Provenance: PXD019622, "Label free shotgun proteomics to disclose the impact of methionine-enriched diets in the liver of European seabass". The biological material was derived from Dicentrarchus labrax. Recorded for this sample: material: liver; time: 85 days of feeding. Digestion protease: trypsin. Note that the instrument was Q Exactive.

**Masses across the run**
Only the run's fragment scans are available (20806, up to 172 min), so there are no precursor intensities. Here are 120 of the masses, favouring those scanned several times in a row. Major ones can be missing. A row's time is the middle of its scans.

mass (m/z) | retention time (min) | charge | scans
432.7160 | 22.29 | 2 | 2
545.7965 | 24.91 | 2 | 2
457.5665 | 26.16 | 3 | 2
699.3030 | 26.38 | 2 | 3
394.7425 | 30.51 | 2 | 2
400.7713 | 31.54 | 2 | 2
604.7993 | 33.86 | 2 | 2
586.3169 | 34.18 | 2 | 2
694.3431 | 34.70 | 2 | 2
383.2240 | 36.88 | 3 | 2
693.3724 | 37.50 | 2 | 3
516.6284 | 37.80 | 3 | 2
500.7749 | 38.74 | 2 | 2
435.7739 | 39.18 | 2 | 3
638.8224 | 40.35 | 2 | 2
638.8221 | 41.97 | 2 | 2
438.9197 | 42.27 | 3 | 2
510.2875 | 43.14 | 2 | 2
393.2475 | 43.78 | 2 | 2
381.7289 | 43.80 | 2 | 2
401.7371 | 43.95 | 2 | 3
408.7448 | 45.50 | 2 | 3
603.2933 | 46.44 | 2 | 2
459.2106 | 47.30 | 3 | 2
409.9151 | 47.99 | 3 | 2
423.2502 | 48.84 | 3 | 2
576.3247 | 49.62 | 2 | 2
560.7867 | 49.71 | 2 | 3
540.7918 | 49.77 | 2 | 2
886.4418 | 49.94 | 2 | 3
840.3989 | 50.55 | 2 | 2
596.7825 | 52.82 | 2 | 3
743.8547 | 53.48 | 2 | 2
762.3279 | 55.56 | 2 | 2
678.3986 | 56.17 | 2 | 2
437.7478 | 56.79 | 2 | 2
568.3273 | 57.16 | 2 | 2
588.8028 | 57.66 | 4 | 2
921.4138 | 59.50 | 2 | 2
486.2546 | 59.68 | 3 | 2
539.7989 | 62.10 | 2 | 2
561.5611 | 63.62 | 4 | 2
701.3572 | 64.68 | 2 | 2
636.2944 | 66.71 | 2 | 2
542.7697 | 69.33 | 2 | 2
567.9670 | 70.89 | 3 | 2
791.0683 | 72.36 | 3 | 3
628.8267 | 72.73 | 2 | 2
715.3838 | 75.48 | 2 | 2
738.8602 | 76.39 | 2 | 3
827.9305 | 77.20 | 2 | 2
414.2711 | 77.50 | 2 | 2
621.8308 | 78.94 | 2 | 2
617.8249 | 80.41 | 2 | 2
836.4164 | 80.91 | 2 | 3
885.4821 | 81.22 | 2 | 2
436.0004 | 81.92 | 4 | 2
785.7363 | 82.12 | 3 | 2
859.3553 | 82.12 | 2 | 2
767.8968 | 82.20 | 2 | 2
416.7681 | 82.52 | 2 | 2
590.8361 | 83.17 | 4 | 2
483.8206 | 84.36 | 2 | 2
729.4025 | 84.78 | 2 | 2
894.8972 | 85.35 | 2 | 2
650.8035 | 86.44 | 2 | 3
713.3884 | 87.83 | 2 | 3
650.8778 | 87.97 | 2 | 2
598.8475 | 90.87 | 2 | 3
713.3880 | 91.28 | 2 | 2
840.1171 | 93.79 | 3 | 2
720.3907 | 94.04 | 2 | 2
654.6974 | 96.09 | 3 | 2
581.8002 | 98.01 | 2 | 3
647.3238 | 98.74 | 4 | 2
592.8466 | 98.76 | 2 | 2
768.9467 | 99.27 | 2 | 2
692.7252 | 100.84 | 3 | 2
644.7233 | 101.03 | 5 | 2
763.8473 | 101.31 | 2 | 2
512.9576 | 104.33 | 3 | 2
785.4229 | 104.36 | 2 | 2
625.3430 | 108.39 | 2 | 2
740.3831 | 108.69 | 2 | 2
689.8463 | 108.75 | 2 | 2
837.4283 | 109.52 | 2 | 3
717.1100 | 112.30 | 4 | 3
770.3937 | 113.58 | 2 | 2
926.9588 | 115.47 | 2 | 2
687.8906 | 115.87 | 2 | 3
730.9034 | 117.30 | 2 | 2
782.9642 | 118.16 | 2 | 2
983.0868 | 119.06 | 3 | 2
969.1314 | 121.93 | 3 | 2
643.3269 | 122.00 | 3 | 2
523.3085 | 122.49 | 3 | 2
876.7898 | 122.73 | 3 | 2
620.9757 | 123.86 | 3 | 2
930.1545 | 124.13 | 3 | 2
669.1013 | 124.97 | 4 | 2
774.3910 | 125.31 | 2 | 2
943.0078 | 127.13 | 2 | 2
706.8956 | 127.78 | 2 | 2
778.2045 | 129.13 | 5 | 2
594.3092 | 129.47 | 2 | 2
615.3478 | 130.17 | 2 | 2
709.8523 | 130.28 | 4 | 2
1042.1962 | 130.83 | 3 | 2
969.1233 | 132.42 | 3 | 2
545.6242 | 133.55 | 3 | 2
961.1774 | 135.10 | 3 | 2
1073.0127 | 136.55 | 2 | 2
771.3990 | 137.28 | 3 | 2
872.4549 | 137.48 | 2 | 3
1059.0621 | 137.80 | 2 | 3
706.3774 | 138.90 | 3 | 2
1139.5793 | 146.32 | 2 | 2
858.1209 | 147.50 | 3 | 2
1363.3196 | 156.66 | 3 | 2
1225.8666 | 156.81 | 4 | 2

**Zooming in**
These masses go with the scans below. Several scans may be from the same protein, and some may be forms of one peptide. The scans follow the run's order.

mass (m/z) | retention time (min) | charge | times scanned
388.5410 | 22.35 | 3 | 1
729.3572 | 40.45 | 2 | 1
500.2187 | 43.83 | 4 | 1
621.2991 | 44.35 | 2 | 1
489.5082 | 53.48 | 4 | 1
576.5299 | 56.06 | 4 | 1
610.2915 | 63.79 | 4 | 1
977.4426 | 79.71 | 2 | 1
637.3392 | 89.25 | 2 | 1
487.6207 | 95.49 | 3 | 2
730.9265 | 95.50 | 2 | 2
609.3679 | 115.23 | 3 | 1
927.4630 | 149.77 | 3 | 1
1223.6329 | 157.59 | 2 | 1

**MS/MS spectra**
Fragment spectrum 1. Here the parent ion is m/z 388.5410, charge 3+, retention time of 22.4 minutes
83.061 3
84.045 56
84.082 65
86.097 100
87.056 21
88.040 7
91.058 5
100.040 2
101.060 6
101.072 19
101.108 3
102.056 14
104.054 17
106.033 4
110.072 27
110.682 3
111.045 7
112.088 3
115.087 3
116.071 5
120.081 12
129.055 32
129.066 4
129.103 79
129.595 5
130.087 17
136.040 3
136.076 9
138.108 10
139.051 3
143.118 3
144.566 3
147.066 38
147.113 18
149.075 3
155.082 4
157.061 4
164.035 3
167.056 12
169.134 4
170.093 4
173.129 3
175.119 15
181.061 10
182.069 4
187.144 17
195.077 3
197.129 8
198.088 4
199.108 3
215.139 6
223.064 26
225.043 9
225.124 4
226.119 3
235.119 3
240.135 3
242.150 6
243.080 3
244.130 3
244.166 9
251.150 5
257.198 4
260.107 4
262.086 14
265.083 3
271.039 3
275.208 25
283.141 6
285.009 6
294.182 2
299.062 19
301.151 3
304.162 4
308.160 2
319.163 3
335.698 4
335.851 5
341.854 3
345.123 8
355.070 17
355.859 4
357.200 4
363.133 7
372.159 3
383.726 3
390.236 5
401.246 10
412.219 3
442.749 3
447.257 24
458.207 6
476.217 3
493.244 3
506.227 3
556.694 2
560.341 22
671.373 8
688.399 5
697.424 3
Fragment assignments:
147.113  y1 +K
275.208  y2 +K
138.108  y2²⁺
390.236  y3 +D
447.257  y4 +G
560.341  y5 +L
688.399  y6 +Q
401.246  y7²⁺ +L
262.086  b2 +NM(+15.99)
363.133  b3 +T
476.217  b4 +L
129.103  y1-H2O
130.087  y1-NH3
257.198  y2-H2O
129.595  y2-NH3²⁺
671.373  y6-NH3
335.698  y6-H2O²⁺
198.088  b2-CH4SO
345.123  b3-H2O
412.219  b4-CH4SO
458.207  b4-H2O
87.056  a1
301.151  GDK internal
84.045  Q-NH3 immonium
84.082  K-NH3 immonium
86.097  L/I immonium
88.040  D immonium
101.072  Q immonium
101.108  K immonium
104.054  M immonium
Possible peptides:
1) NM(+15.99)TLQLGDKK, 99%
Source protein: Methylcrotonoyl-CoA carboxylase subunit alpha, mitochondrial (mccc1, A0A8C4HRE8)

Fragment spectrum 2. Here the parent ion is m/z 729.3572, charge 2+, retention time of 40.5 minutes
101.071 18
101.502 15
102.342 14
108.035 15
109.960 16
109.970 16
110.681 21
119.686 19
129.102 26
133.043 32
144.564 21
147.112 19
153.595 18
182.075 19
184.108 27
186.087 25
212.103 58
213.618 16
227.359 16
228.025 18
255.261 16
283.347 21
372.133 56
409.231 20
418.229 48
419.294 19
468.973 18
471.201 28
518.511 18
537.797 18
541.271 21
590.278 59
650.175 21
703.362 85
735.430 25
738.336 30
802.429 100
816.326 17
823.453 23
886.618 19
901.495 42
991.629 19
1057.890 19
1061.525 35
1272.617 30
Fragment assignments:
147.112  y1 +K
418.229  y4 +AAE
590.278  y6 +GD
703.362  y7 +I
802.429  y8 +V
901.495  y9 +V
1061.525  y10 +C(+57.02)
1272.617  y12 +PN
186.087  b2 +AN
129.102  y1-H2O
372.133  PNC(+57.02) internal
471.201  PNC(+57.02)V internal
133.043  C(cam) immonium
Possible peptides:
1) ANPNC(+57.02)VVIGDAAEK, 99%
Source protein: Phospholysine phosphohistidine inorganic pyrophosphate phosphatase (A0A8P4G1F3)

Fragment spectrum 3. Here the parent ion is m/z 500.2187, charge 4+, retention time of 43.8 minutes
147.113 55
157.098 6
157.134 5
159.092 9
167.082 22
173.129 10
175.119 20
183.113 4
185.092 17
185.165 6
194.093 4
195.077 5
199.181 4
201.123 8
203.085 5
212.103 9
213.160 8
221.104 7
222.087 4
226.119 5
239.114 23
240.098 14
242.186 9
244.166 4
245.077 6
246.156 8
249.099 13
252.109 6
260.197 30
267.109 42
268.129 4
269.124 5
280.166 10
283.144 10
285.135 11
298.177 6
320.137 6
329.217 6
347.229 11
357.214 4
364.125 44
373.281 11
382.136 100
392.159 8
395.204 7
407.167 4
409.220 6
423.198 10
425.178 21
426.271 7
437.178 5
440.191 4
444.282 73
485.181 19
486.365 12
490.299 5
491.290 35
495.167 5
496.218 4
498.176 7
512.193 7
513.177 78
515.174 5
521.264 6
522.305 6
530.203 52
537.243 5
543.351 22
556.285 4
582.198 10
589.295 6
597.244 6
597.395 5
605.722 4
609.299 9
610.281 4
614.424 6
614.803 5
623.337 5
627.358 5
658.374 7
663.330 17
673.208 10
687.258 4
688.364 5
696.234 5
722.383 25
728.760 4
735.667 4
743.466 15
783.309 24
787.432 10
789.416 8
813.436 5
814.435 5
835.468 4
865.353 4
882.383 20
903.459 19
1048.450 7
Fragment assignments:
147.113  y1 +K
260.197  y2 +I
347.229  y3 +S
444.282  y4 +P
543.351  y5 +V
658.374  y6 +D
789.416  y7 +M
903.459  y8 +N
614.803  y11²⁺ +STH
663.330  y12²⁺ +P
267.109  b2 +HE
382.136  b3 +D
513.177  b4 +M
673.208  b5 +C(+57.02)
242.186  y2-H2O
329.217  y3-H2O
426.271  y4-H2O
249.099  b2-H2O
364.125  b3-H2O
495.167  b4-H2O
239.114  a2
485.181  a4
157.098  PS-CO internal
167.082  PS-H2O internal
173.129  SI-CO internal
183.113  SI-H2O internal
185.092  PS internal
201.123  SI internal
245.077  ED internal
252.109  HN internal
280.166  PSI-H2O internal
298.177  PSI internal
423.198  PSTH internal
440.191  STHN internal
498.176  HNMD internal
537.243  PSTHN internal
Possible peptides:
1) HEDMC(+57.02)PSTHNMDVPSIK, 99%
Source protein: Eukaryotic translation initiation factor 5A (A0A8C4F0L8)
Likely interfering peptide: QQEQLLLK [z=2] - y3 373.281, y4 486.365, y5 614.424, y6 743.466

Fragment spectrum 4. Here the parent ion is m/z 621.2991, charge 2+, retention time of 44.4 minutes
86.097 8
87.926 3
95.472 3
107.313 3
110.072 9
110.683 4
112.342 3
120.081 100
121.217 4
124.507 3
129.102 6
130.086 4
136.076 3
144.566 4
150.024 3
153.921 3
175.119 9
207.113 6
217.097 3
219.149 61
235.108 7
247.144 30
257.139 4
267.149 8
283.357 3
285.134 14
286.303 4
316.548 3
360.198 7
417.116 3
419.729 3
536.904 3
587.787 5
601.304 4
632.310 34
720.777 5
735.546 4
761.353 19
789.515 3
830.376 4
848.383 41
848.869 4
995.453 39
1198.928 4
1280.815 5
Fragment assignments:
175.119  y1 +R
360.198  y3 +AN
632.310  y6 +GSQ
761.353  y7 +E
848.383  y8 +S
995.453  y9 +F
247.144  b2 +VF
830.376  y8-H2O
219.149  a2
207.113  FS-CO internal
217.097  FS-H2O internal
235.108  FS internal
120.081  F immonium
Possible peptides:
1) VFFSEGSQANR, 99%
Source protein: Methylcrotonoyl-CoA carboxylase subunit alpha, mitochondrial (mccc1, A0A8C4HRE8)

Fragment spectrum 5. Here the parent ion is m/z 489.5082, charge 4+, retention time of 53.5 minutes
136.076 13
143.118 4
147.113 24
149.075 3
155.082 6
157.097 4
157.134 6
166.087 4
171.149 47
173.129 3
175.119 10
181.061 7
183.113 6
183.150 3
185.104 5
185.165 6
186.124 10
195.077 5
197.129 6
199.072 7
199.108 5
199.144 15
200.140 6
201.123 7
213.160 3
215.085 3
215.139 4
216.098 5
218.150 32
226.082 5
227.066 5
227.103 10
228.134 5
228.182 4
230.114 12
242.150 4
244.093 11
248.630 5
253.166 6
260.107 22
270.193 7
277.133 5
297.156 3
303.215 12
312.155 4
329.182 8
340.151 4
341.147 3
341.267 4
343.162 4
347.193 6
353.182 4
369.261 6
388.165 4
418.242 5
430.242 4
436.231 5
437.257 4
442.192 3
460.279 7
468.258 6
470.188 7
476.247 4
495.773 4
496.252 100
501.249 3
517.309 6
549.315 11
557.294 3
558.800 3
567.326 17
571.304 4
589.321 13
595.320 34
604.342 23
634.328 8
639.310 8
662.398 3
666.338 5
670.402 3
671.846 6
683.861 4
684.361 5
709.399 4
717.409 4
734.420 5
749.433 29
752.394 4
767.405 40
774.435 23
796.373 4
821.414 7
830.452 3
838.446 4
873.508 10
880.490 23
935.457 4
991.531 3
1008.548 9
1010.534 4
Fragment assignments:
147.113  y1 +K
218.150  y2 +A
347.193  y3 +E
460.279  y4 +I
589.321  y5 +E
717.409  y6 +K
774.435  y7 +G
873.508  y8 +V
437.257  y8²⁺
558.800  y10²⁺ +NE
671.846  y12²⁺ +PE
200.140  y2-H2O
201.123  y2-NH3
329.182  y3-H2O
571.304  y5-H2O
227.066  b2-H2O
340.151  b3-H2O
496.252  b4-H2O
248.630  b4-H2O²⁺
595.320  b5-H2O
821.414  b7-H2O
935.457  b8-H2O
341.147  PEN internal
343.162  NEV internal
369.261  LRV internal
470.188  PENE internal
Possible peptides:
1) EDLRVPENEVGKEIEAK, 99%
Source protein: Eukaryotic translation initiation factor 5A (A0A8C4F0L8)

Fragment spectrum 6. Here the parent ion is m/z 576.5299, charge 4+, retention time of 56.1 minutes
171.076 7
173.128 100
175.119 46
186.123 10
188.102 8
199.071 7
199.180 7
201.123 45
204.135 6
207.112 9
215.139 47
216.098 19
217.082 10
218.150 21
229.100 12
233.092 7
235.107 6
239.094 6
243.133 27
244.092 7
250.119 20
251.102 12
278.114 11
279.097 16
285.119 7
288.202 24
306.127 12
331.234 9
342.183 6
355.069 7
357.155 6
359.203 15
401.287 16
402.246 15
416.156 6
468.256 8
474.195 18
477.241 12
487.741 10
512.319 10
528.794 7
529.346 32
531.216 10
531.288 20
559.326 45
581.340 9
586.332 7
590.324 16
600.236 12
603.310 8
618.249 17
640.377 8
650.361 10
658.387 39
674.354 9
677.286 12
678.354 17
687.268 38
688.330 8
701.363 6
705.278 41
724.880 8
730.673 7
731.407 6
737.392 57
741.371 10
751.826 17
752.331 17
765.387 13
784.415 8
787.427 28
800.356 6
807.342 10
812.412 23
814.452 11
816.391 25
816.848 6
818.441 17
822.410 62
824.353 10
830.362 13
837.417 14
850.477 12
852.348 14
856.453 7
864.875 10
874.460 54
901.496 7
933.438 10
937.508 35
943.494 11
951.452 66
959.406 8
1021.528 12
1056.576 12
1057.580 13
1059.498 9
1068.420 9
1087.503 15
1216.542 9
Fragment assignments:
218.150  y2 +AK
331.234  y3 +I
559.326  y5 +PM
674.354  y6 +D
837.417  y7 +Y
487.741  y8²⁺ +H
730.673  y20³⁺
243.133  b2 +IE
201.123  y2-NH3
215.139  a2
Possible peptides:
1) IETGVRDGDEVSAHYDPMIAK, 90%
Source protein: Methylcrotonoyl-CoA carboxylase subunit alpha, mitochondrial (mccc1, A0A8C4HRE8)

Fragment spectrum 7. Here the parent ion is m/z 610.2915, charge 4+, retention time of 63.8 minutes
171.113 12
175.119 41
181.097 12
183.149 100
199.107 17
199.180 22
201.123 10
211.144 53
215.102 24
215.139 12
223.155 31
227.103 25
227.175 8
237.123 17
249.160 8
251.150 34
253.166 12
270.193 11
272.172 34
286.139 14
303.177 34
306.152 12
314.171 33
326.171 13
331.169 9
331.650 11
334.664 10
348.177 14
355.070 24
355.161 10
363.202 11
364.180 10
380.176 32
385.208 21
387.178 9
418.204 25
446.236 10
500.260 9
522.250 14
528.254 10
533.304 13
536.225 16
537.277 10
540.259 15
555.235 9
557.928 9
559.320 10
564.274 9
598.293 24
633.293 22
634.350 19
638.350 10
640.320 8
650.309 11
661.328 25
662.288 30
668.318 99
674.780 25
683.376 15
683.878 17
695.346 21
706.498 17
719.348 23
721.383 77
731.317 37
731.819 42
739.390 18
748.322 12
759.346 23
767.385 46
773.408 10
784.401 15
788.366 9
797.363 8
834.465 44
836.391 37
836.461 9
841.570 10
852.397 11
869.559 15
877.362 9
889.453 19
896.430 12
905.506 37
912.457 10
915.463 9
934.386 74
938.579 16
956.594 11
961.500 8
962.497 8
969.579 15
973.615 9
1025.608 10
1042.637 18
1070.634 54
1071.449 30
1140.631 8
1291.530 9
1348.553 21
Fragment assignments:
175.119  y1 +R
418.204  y3 +NE
633.293  y5 +QS
748.322  y6 +D
877.362  y7 +E
934.386  y8 +G
1071.449  y9 +H
536.225  y9²⁺
1291.530  y11 +GY
1348.553  y12 +G
674.780  y12²⁺
731.317  y13²⁺ +I
836.391  y15²⁺ +PI
557.928  y15³⁺
251.150  b2 +HI
540.259  b5 +MSA
306.152  b6²⁺ +A
668.318  b7 +G
334.664  b7²⁺
767.385  b8 +V
364.180  b3-H2O
522.250  b5-H2O
650.309  b7-H2O
223.155  a2
640.320  a7
739.390  a8
731.819  y13²⁺ isotope
Possible peptides:
1) HIMSAAGVPIIGGYHGEDQSNER, 99%
Source protein: Methylcrotonoyl-CoA carboxylase subunit alpha, mitochondrial (mccc1, A0A8C4HRE8)

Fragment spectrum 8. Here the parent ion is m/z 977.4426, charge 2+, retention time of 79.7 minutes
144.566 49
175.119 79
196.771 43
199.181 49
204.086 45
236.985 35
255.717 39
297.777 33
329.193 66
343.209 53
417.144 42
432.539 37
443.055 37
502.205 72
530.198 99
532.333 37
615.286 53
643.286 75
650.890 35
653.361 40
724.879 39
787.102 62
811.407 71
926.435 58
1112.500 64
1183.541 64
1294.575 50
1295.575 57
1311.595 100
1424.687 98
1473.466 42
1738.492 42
Fragment assignments:
175.119  y1 +R
329.193  y3 +PG
811.407  y7
926.435  y8 +D
1112.500  y10 +AD
1183.541  y11 +A
1311.595  y12 +Q
1424.687  y13 +I
530.198  b5
643.286  b6 +I
1294.575  y12-NH3
502.205  a5
615.286  a6
1295.575  y12-NH3 isotope
Possible peptides:
1) GDGYHIQAADDSTFFPGR, 90%
Source protein: Elongation factor 1-beta (farsb, A0A8C4H412)

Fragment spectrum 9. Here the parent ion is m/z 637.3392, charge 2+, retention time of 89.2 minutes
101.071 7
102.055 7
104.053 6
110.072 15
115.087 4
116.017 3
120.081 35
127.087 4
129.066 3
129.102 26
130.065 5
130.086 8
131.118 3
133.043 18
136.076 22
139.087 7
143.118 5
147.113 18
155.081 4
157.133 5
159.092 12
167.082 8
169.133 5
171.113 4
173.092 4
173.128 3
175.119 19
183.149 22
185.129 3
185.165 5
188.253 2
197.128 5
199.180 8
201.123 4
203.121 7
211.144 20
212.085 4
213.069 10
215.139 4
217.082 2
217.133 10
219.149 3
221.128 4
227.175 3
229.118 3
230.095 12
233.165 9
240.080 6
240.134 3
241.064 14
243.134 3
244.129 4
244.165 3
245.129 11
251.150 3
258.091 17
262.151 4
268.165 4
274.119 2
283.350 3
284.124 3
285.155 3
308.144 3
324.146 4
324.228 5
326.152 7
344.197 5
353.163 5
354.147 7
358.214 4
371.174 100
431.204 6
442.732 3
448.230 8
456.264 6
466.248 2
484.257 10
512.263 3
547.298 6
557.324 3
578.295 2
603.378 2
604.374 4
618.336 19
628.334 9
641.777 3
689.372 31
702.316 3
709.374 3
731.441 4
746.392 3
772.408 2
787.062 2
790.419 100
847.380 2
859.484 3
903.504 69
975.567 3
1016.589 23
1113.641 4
Fragment assignments:
175.119  y1 +R
262.151  y2 +S
448.230  y3 +W
547.298  y4 +V
618.336  y5 +A
689.372  y6 +A
790.419  y7 +T
903.504  y8 +I
1016.589  y9 +I
1113.641  y10 +P
557.324  y10²⁺
258.091  b2 +C(+57.02)P
371.174  b3 +I
484.257  b4 +I
431.204  y3-NH3
772.408  y7-H2O
240.080  b2-H2O
353.163  b3-H2O
466.248  b4-H2O
709.374  b7-H2O
133.043  a1
230.095  a2
456.264  a4
628.334  precursor-H2O²⁺
143.118  AV-CO internal
155.081  TA-H2O internal
171.113  AV internal
173.092  TA internal
183.149  PI-CO internal
197.128  IT-H2O internal
199.180  II-CO internal
211.144  PI internal
215.139  IT internal
227.175  II internal
244.129  TAA internal
274.119  WS internal
324.228  PII internal
159.092  W immonium
Possible peptides:
1) C(+57.02)PIITAAVWSR, 99%
Source protein: 2-oxo-4-hydroxy-4-carboxy-5-ureidoimidazoline decarboxylase (PRHOXNB, E6ZIS3)

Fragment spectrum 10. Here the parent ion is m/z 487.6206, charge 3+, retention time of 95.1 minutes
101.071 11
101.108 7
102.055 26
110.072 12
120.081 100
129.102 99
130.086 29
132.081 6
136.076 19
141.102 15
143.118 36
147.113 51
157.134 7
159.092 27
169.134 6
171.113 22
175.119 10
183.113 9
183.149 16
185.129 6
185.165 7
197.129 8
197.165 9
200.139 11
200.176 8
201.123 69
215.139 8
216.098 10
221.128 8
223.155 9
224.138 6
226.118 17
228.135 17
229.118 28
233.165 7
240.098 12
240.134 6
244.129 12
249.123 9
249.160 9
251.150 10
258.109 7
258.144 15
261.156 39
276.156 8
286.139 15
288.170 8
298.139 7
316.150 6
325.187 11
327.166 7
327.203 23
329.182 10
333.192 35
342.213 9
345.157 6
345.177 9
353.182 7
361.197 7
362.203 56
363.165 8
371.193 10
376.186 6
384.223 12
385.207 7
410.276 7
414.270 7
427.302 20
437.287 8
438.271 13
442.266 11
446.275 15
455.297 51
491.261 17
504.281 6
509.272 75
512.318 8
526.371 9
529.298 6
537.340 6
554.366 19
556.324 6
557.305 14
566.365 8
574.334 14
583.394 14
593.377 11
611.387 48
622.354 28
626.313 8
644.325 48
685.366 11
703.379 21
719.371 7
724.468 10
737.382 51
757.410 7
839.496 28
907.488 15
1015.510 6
Fragment assignments:
147.113  y1 +K
261.156  y2 +N
362.203  y3 +T
509.272  y4 +F
622.354  y5 +I
737.382  y6 +D
907.488  y8 +GI
342.213  b3 +KVN
455.297  b4 +L
554.366  b5 +V
611.387  b6 +G
724.468  b7 +I
839.496  b8 +D
129.102  y1-H2O
130.086  y1-NH3
244.129  y2-NH3
345.177  y3-NH3
491.261  y4-H2O
719.371  y6-H2O
325.187  b3-NH3
437.287  b4-H2O
438.271  b4-NH3
537.340  b5-NH3
593.377  b6-H2O
101.108  a1
200.176  a2
427.302  a4
526.371  a5
583.394  a6
143.118  GI-CO internal
171.113  GI internal
200.139  NL-CO internal
201.123  ID-CO internal
216.098  TN internal
221.128  FT-CO internal
228.135  NL internal
229.118  ID internal
249.123  FT internal
286.139  GID internal
327.203  VNL internal
345.157  FTN-H2O internal
363.165  FTN internal
376.186  DIF internal
384.223  NLVG internal
385.207  VGID internal
120.081  F immonium
Possible peptides:
1) KVNLVGIDIFTNK, 99%
Source protein: Eukaryotic translation initiation factor 5A (A0A8C4F0L8)

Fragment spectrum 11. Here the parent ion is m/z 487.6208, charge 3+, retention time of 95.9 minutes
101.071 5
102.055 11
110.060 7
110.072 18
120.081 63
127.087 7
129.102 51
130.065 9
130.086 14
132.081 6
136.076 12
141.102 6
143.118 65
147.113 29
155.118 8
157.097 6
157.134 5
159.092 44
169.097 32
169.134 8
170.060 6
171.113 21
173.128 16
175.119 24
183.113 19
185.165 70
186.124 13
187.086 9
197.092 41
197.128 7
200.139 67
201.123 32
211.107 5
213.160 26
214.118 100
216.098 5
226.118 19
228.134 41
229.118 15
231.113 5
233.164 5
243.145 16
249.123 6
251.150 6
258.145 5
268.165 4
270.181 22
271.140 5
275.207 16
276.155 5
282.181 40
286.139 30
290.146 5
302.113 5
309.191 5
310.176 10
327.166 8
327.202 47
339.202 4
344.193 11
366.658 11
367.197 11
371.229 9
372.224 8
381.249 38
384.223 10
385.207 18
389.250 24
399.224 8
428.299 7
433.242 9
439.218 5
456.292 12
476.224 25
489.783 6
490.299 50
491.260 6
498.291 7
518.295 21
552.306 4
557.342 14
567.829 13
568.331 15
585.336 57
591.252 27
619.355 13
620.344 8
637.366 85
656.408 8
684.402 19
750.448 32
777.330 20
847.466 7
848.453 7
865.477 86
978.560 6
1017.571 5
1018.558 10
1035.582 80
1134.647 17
Fragment assignments:
147.113  y1 +K
275.207  y2 +K
389.250  y3 +N
490.299  y4 +T
637.366  y5 +F
750.448  y6 +I
865.477  y7 +D
433.242  y7²⁺
978.560  y8 +I
489.783  y8²⁺
1035.582  y9 +G
518.295  y9²⁺
1134.647  y10 +V
567.829  y10²⁺
214.118  b2 +VN
327.202  b3 +L
129.102  y1-H2O
130.086  y1-NH3
372.224  y3-NH3
619.355  y5-H2O
620.344  y5-NH3
847.466  y7-H2O
848.453  y7-NH3
1017.571  y9-H2O
1018.558  y9-NH3
197.092  b2-NH3
309.191  b3-H2O
310.176  b3-NH3
186.124  a2
143.118  GI-CO internal
157.097  VG internal
171.113  GI internal
185.165  LV-CO internal
200.139  NL-CO internal
201.123  ID-CO internal
213.160  LV internal
216.098  TN internal
228.134  NL internal
229.118  ID internal
231.113  FT-H2O internal
243.145  NK internal
249.123  FT internal
270.181  LVG internal
286.139  GID internal
344.193  TNK internal
384.223  NLVG internal
385.207  VGID internal
399.224  GIDI internal
491.260  FTNK internal
120.081  F immonium
568.331  y10²⁺ isotope
Possible peptides:
1) VNLVGIDIFTNKK, 99%
Source protein: Eukaryotic translation initiation factor 5A (A0A8C4F0L8)

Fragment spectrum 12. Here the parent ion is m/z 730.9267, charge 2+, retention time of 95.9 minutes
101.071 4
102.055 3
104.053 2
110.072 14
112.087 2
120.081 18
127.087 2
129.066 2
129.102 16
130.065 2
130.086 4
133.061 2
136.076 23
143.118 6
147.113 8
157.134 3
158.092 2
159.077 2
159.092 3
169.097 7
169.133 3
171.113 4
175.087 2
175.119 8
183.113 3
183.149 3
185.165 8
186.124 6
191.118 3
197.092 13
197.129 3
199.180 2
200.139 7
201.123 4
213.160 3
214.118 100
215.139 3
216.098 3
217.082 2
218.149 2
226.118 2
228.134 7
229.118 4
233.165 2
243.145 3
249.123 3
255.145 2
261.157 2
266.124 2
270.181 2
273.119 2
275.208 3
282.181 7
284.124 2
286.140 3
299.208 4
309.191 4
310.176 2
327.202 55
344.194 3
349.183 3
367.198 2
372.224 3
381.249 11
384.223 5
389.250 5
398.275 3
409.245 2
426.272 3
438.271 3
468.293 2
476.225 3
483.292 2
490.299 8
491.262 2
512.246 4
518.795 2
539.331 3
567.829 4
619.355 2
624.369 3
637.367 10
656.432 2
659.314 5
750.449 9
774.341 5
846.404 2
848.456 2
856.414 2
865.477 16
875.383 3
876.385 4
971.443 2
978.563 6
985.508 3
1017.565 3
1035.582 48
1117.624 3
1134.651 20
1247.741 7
Same neutral mass as scan 11, at another charge and at about the same time. Recurring here: scan 11's y4, y5, y6, y7, y8, y9, y10 and y10²⁺.
Fragment assignments:
147.113  y1 +K
275.208  y2 +K
389.250  y3 +N
490.299  y4 +T
637.367  y5 +F
750.449  y6 +I
865.477  y7 +D
978.563  y8 +I
1035.582  y9 +G
1134.651  y10 +V
567.829  y10²⁺
1247.741  y11 +L
624.369  y11²⁺
214.118  b2 +VN
327.202  b3 +L
426.272  b4 +V
483.292  b5 +G
129.102  y1-H2O
130.086  y1-NH3
372.224  y3-NH3
619.355  y5-H2O
848.456  y7-NH3
1017.565  y9-H2O
1117.624  y10-NH3
197.092  b2-NH3
309.191  b3-H2O
310.176  b3-NH3
409.245  b4-NH3
186.124  a2
299.208  a3
398.275  a4
143.118  GI-CO internal
171.113  GI internal
185.165  LV-CO internal
200.139  NL-CO internal
201.123  ID-CO internal
213.160  LV internal
216.098  TN internal
228.134  NL internal
229.118  ID internal
233.165  IF-CO internal
243.145  NK internal
249.123  FT internal
261.157  IF internal
270.181  LVG internal
286.140  GID internal
344.194  TNK internal
384.223  NLVG internal
491.262  FTNK internal
120.081  F immonium
Possible peptides:
1) VNLVGIDIFTNKK, 99%
Source protein: Eukaryotic translation initiation factor 5A (A0A8C4F0L8)

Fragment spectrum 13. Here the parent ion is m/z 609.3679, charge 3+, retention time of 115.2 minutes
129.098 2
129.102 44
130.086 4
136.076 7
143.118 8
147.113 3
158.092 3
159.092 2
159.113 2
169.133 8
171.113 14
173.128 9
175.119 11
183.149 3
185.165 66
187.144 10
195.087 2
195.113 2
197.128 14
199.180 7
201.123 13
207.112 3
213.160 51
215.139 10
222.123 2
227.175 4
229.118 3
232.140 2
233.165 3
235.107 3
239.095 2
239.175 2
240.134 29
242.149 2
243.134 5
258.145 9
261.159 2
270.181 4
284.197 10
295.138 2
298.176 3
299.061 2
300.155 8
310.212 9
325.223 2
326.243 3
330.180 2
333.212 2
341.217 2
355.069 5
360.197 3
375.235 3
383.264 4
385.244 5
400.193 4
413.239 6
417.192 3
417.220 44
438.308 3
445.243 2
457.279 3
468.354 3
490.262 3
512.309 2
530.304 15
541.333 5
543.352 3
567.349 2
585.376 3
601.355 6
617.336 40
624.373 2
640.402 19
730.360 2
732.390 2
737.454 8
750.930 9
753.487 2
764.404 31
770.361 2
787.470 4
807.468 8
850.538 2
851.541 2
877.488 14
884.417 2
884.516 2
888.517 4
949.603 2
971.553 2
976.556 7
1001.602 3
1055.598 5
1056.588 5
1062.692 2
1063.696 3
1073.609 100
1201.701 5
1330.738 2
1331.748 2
Fragment assignments:
175.119  y1 +R
232.140  y2 +G
360.197  y3 +Q
417.220  y4 +G
530.304  y5 +L
617.336  y6 +S
764.404  y7 +F
877.488  y8 +L
976.556  y9 +V
1073.609  y10 +P
1201.701  y11 +K
601.355  y11²⁺
1330.738  y12 +E
750.930  y14²⁺ +GL
807.468  y15²⁺ +I
213.160  b2 +VL
326.243  b3 +I
383.264  b4 +G
753.487  b7 +LEK
850.538  b8 +P
949.603  b9 +V
1062.692  b10 +L
158.092  y1-NH3
400.193  y4-NH3
1055.598  y10-H2O
1056.588  y10-NH3
185.165  a2
143.118  IG-CO internal
169.133  PV-CO internal
171.113  IG internal
173.128  SL-CO internal
197.128  PV internal
199.180  LI-CO internal
201.123  SL internal
207.112  FS-CO internal
215.139  LE-CO internal
227.175  LI internal
233.165  LF-CO internal
235.107  FS internal
240.134  EK-H2O internal
243.134  LE internal
258.145  EK internal
261.159  LF internal
284.197  LIG internal
300.155  GLE internal
310.212  PVL internal
325.223  KPV internal
413.239  IGLE internal
438.308  KPVL internal
457.279  PVLF internal
1331.748  y12 isotope
Possible peptides:
1) VLIGLEKPVLFSLGQGR, 99%
Source protein: Phospholysine phosphohistidine inorganic pyrophosphate phosphatase (A0A8P4G1F3)

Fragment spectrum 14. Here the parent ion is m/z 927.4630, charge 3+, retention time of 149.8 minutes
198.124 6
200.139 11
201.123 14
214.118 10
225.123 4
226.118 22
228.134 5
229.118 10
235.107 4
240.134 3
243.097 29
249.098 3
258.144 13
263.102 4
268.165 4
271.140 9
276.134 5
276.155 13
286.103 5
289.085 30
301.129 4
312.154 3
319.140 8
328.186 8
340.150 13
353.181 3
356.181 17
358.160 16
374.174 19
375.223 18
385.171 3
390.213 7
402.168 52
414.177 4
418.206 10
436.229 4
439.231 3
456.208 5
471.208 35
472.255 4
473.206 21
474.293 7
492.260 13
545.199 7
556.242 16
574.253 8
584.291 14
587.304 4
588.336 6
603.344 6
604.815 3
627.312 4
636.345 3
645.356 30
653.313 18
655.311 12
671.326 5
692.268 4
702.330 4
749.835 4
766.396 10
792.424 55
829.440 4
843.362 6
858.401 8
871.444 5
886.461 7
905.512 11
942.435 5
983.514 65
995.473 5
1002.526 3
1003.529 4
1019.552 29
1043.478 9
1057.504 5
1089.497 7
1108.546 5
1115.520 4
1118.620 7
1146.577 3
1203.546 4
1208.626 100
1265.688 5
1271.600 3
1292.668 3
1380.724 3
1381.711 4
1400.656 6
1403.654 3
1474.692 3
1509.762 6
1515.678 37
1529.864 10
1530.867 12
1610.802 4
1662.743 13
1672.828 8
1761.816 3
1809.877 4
Fragment assignments:
276.155  y2 +EK
375.223  y3 +V
474.293  y4 +V
588.336  y5 +N
645.356  y6 +G
792.424  y7 +F
905.512  y8 +I
1019.552  y9 +N
1118.620  y10 +V
1265.688  y11 +F
1380.724  y12 +D
1509.762  y13 +E
1672.828  y14 +Y
1809.877  y15 +H
289.085  b2 +(+42.01)-MD
402.168  b3 +L
473.206  b4 +A
574.253  b5 +T
858.401  b8 +VNA
1108.546  b10 +LH
1271.600  b11 +Y
1400.656  b12 +E
1515.678  b13 +D
1662.743  b14 +F
1761.816  b15 +V
258.144  y2-H2O
1002.526  y9-NH3
556.242  b5-H2O
655.311  b6-H2O
749.835  b13-NH3²⁺
374.174  a3
200.139  NI-CO internal
201.123  TV internal
214.118  VN internal
228.134  NI internal
229.118  DL internal
235.107  DF-CO internal
263.102  DF internal
271.140  GNV internal
301.129  HY internal
319.140  FGN internal
328.186  VVE internal
418.206  FGNV internal
436.229  NALH internal
545.199  HYED internal
1003.529  y9-NH3 isotope
Possible peptides:
1) (+42.01)-MDLATVNALHYEDFVNIFGNVVEK, 99%
Source protein: 2-oxo-4-hydroxy-4-carboxy-5-ureidoimidazoline decarboxylase (PRHOXNB, E6ZIS3)

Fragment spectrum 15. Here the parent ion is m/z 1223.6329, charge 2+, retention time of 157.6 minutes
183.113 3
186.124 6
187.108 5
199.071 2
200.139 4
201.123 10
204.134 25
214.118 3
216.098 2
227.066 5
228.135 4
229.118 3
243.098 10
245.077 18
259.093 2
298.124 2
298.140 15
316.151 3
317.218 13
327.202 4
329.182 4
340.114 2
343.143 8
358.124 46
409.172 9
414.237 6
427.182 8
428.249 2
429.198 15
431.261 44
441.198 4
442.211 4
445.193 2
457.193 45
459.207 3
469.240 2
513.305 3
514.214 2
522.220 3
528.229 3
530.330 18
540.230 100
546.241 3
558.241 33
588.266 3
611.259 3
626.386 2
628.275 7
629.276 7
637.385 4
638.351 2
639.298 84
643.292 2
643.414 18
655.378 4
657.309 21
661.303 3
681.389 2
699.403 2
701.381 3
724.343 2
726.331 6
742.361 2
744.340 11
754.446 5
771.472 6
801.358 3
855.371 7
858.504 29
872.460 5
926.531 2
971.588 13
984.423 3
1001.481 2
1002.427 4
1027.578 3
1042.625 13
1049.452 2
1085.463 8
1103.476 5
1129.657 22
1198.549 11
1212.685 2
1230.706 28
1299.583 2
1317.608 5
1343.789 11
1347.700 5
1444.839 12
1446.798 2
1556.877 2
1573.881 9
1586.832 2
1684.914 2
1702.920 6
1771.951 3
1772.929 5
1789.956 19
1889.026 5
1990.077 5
Fragment assignments:
204.134  y2 +GK
317.218  y3 +L
431.261  y4 +N
530.330  y5 +V
643.414  y6 +L
771.472  y7 +Q
858.504  y8 +S
971.588  y9 +L
1042.625  y10 +A
1129.657  y11 +S
1230.706  y12 +T
1343.789  y13 +L
1444.839  y14 +T
1573.881  y15 +E
1702.920  y16 +E
1789.956  y17 +S
1889.026  y18 +V
1990.077  y19 +T
243.098  b2 +(+42.01)-AE
358.124  b3 +D
457.193  b4 +V
558.241  b5 +T
657.309  b6 +V
744.340  b7 +S
1002.427  b9 +EE
1103.476  b10 +T
1317.608  b12 +LT
186.124  y2-H2O
187.108  y2-NH3
414.237  y4-NH3
513.305  y5-NH3
626.386  y6-NH3
754.446  y7-NH3
1212.685  y12-H2O
1684.914  y16-H2O
1771.951  y17-H2O
1772.929  y17-NH3
340.114  b3-H2O
540.230  b5-H2O
639.298  b6-H2O
726.331  b7-H2O
855.371  b8-H2O
984.423  b9-H2O
1085.463  b10-H2O
1198.549  b11-H2O
429.198  a4
183.113  VT-H2O internal
200.139  NL-CO internal
201.123  VT internal
214.118  VN internal
216.098  SQ internal
227.066  ED-H2O internal
228.135  NL internal
245.077  ED internal
259.093  EE internal
298.140  DVT-H2O internal
316.151  DVT internal
327.202  LVN internal
329.182  LSQ internal
428.249  SQLV internal
445.193  EDVT internal
Possible peptides:
1) (+42.01)-AEDVTVSEETLTSALSQLVNLGK, 99%
Source protein: Uncharacterized protein (A0A8P4GRV6)

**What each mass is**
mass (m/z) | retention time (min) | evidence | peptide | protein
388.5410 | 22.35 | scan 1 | NM(+15.99)TLQLGDKK | mccc1
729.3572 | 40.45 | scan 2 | ANPNC(+57.02)VVIGDAAEK | Phospholysine phosphohistidine inorganic pyrophosphate phosphatase (A0A8P4G1F3)
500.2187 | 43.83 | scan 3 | HEDMC(+57.02)PSTHNMDVPSIK | Eukaryotic translation initiation factor 5A (A0A8C4F0L8)
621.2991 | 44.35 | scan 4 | VFFSEGSQANR | mccc1
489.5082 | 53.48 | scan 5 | EDLRVPENEVGKEIEAK | Eukaryotic translation initiation factor 5A (A0A8C4F0L8)
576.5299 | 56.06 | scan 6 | IETGVRDGDEVSAHYDPMIAK | mccc1
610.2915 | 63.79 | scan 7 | HIMSAAGVPIIGGYHGEDQSNER | mccc1
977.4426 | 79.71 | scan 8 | GDGYHIQAADDSTFFPGR | farsb
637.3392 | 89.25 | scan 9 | C(+57.02)PIITAAVWSR | PRHOXNB
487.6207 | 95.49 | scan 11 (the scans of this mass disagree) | VNLVGIDIFTNKK | Eukaryotic translation initiation factor 5A (A0A8C4F0L8)
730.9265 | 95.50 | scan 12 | VNLVGIDIFTNKK | Eukaryotic translation initiation factor 5A (A0A8C4F0L8)
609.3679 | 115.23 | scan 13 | VLIGLEKPVLFSLGQGR | Phospholysine phosphohistidine inorganic pyrophosphate phosphatase (A0A8P4G1F3)
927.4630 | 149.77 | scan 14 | (+42.01)-MDLATVNALHYEDFVNIFGNVVEK | PRHOXNB
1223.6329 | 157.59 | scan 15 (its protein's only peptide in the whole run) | (+42.01)-AEDVTVSEETLTSALSQLVNLGK | Uncharacterized protein (A0A8P4GRV6) (rests on one peptide)

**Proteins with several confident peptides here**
- Scans 1, 4, 6 and 7: 4 peptides of Methylcrotonoyl-CoA carboxylase subunit alpha, mitochondrial (mccc1, A0A8C4HRE8). These scans cover residues 157-179, 405-425, 541-550 and 686-696 of its 717 residues.
- Scans 2 and 13: 2 peptides of Phospholysine phosphohistidine inorganic pyrophosphate phosphatase (A0A8P4G1F3). These scans cover residues 118-131 and 143-159 of its 271 residues.
- Scans 3, 5, 10, 11 and 12: 4 peptides of Eukaryotic translation initiation factor 5A (A0A8C4F0L8). These scans cover residues 56-86 and 111-127 of its 137 residues.
- Scans 9 and 14: 2 peptides of 2-oxo-4-hydroxy-4-carboxy-5-ureidoimidazoline decarboxylase (PRHOXNB, E6ZIS3). These scans cover residues 1-35 of its 174 residues.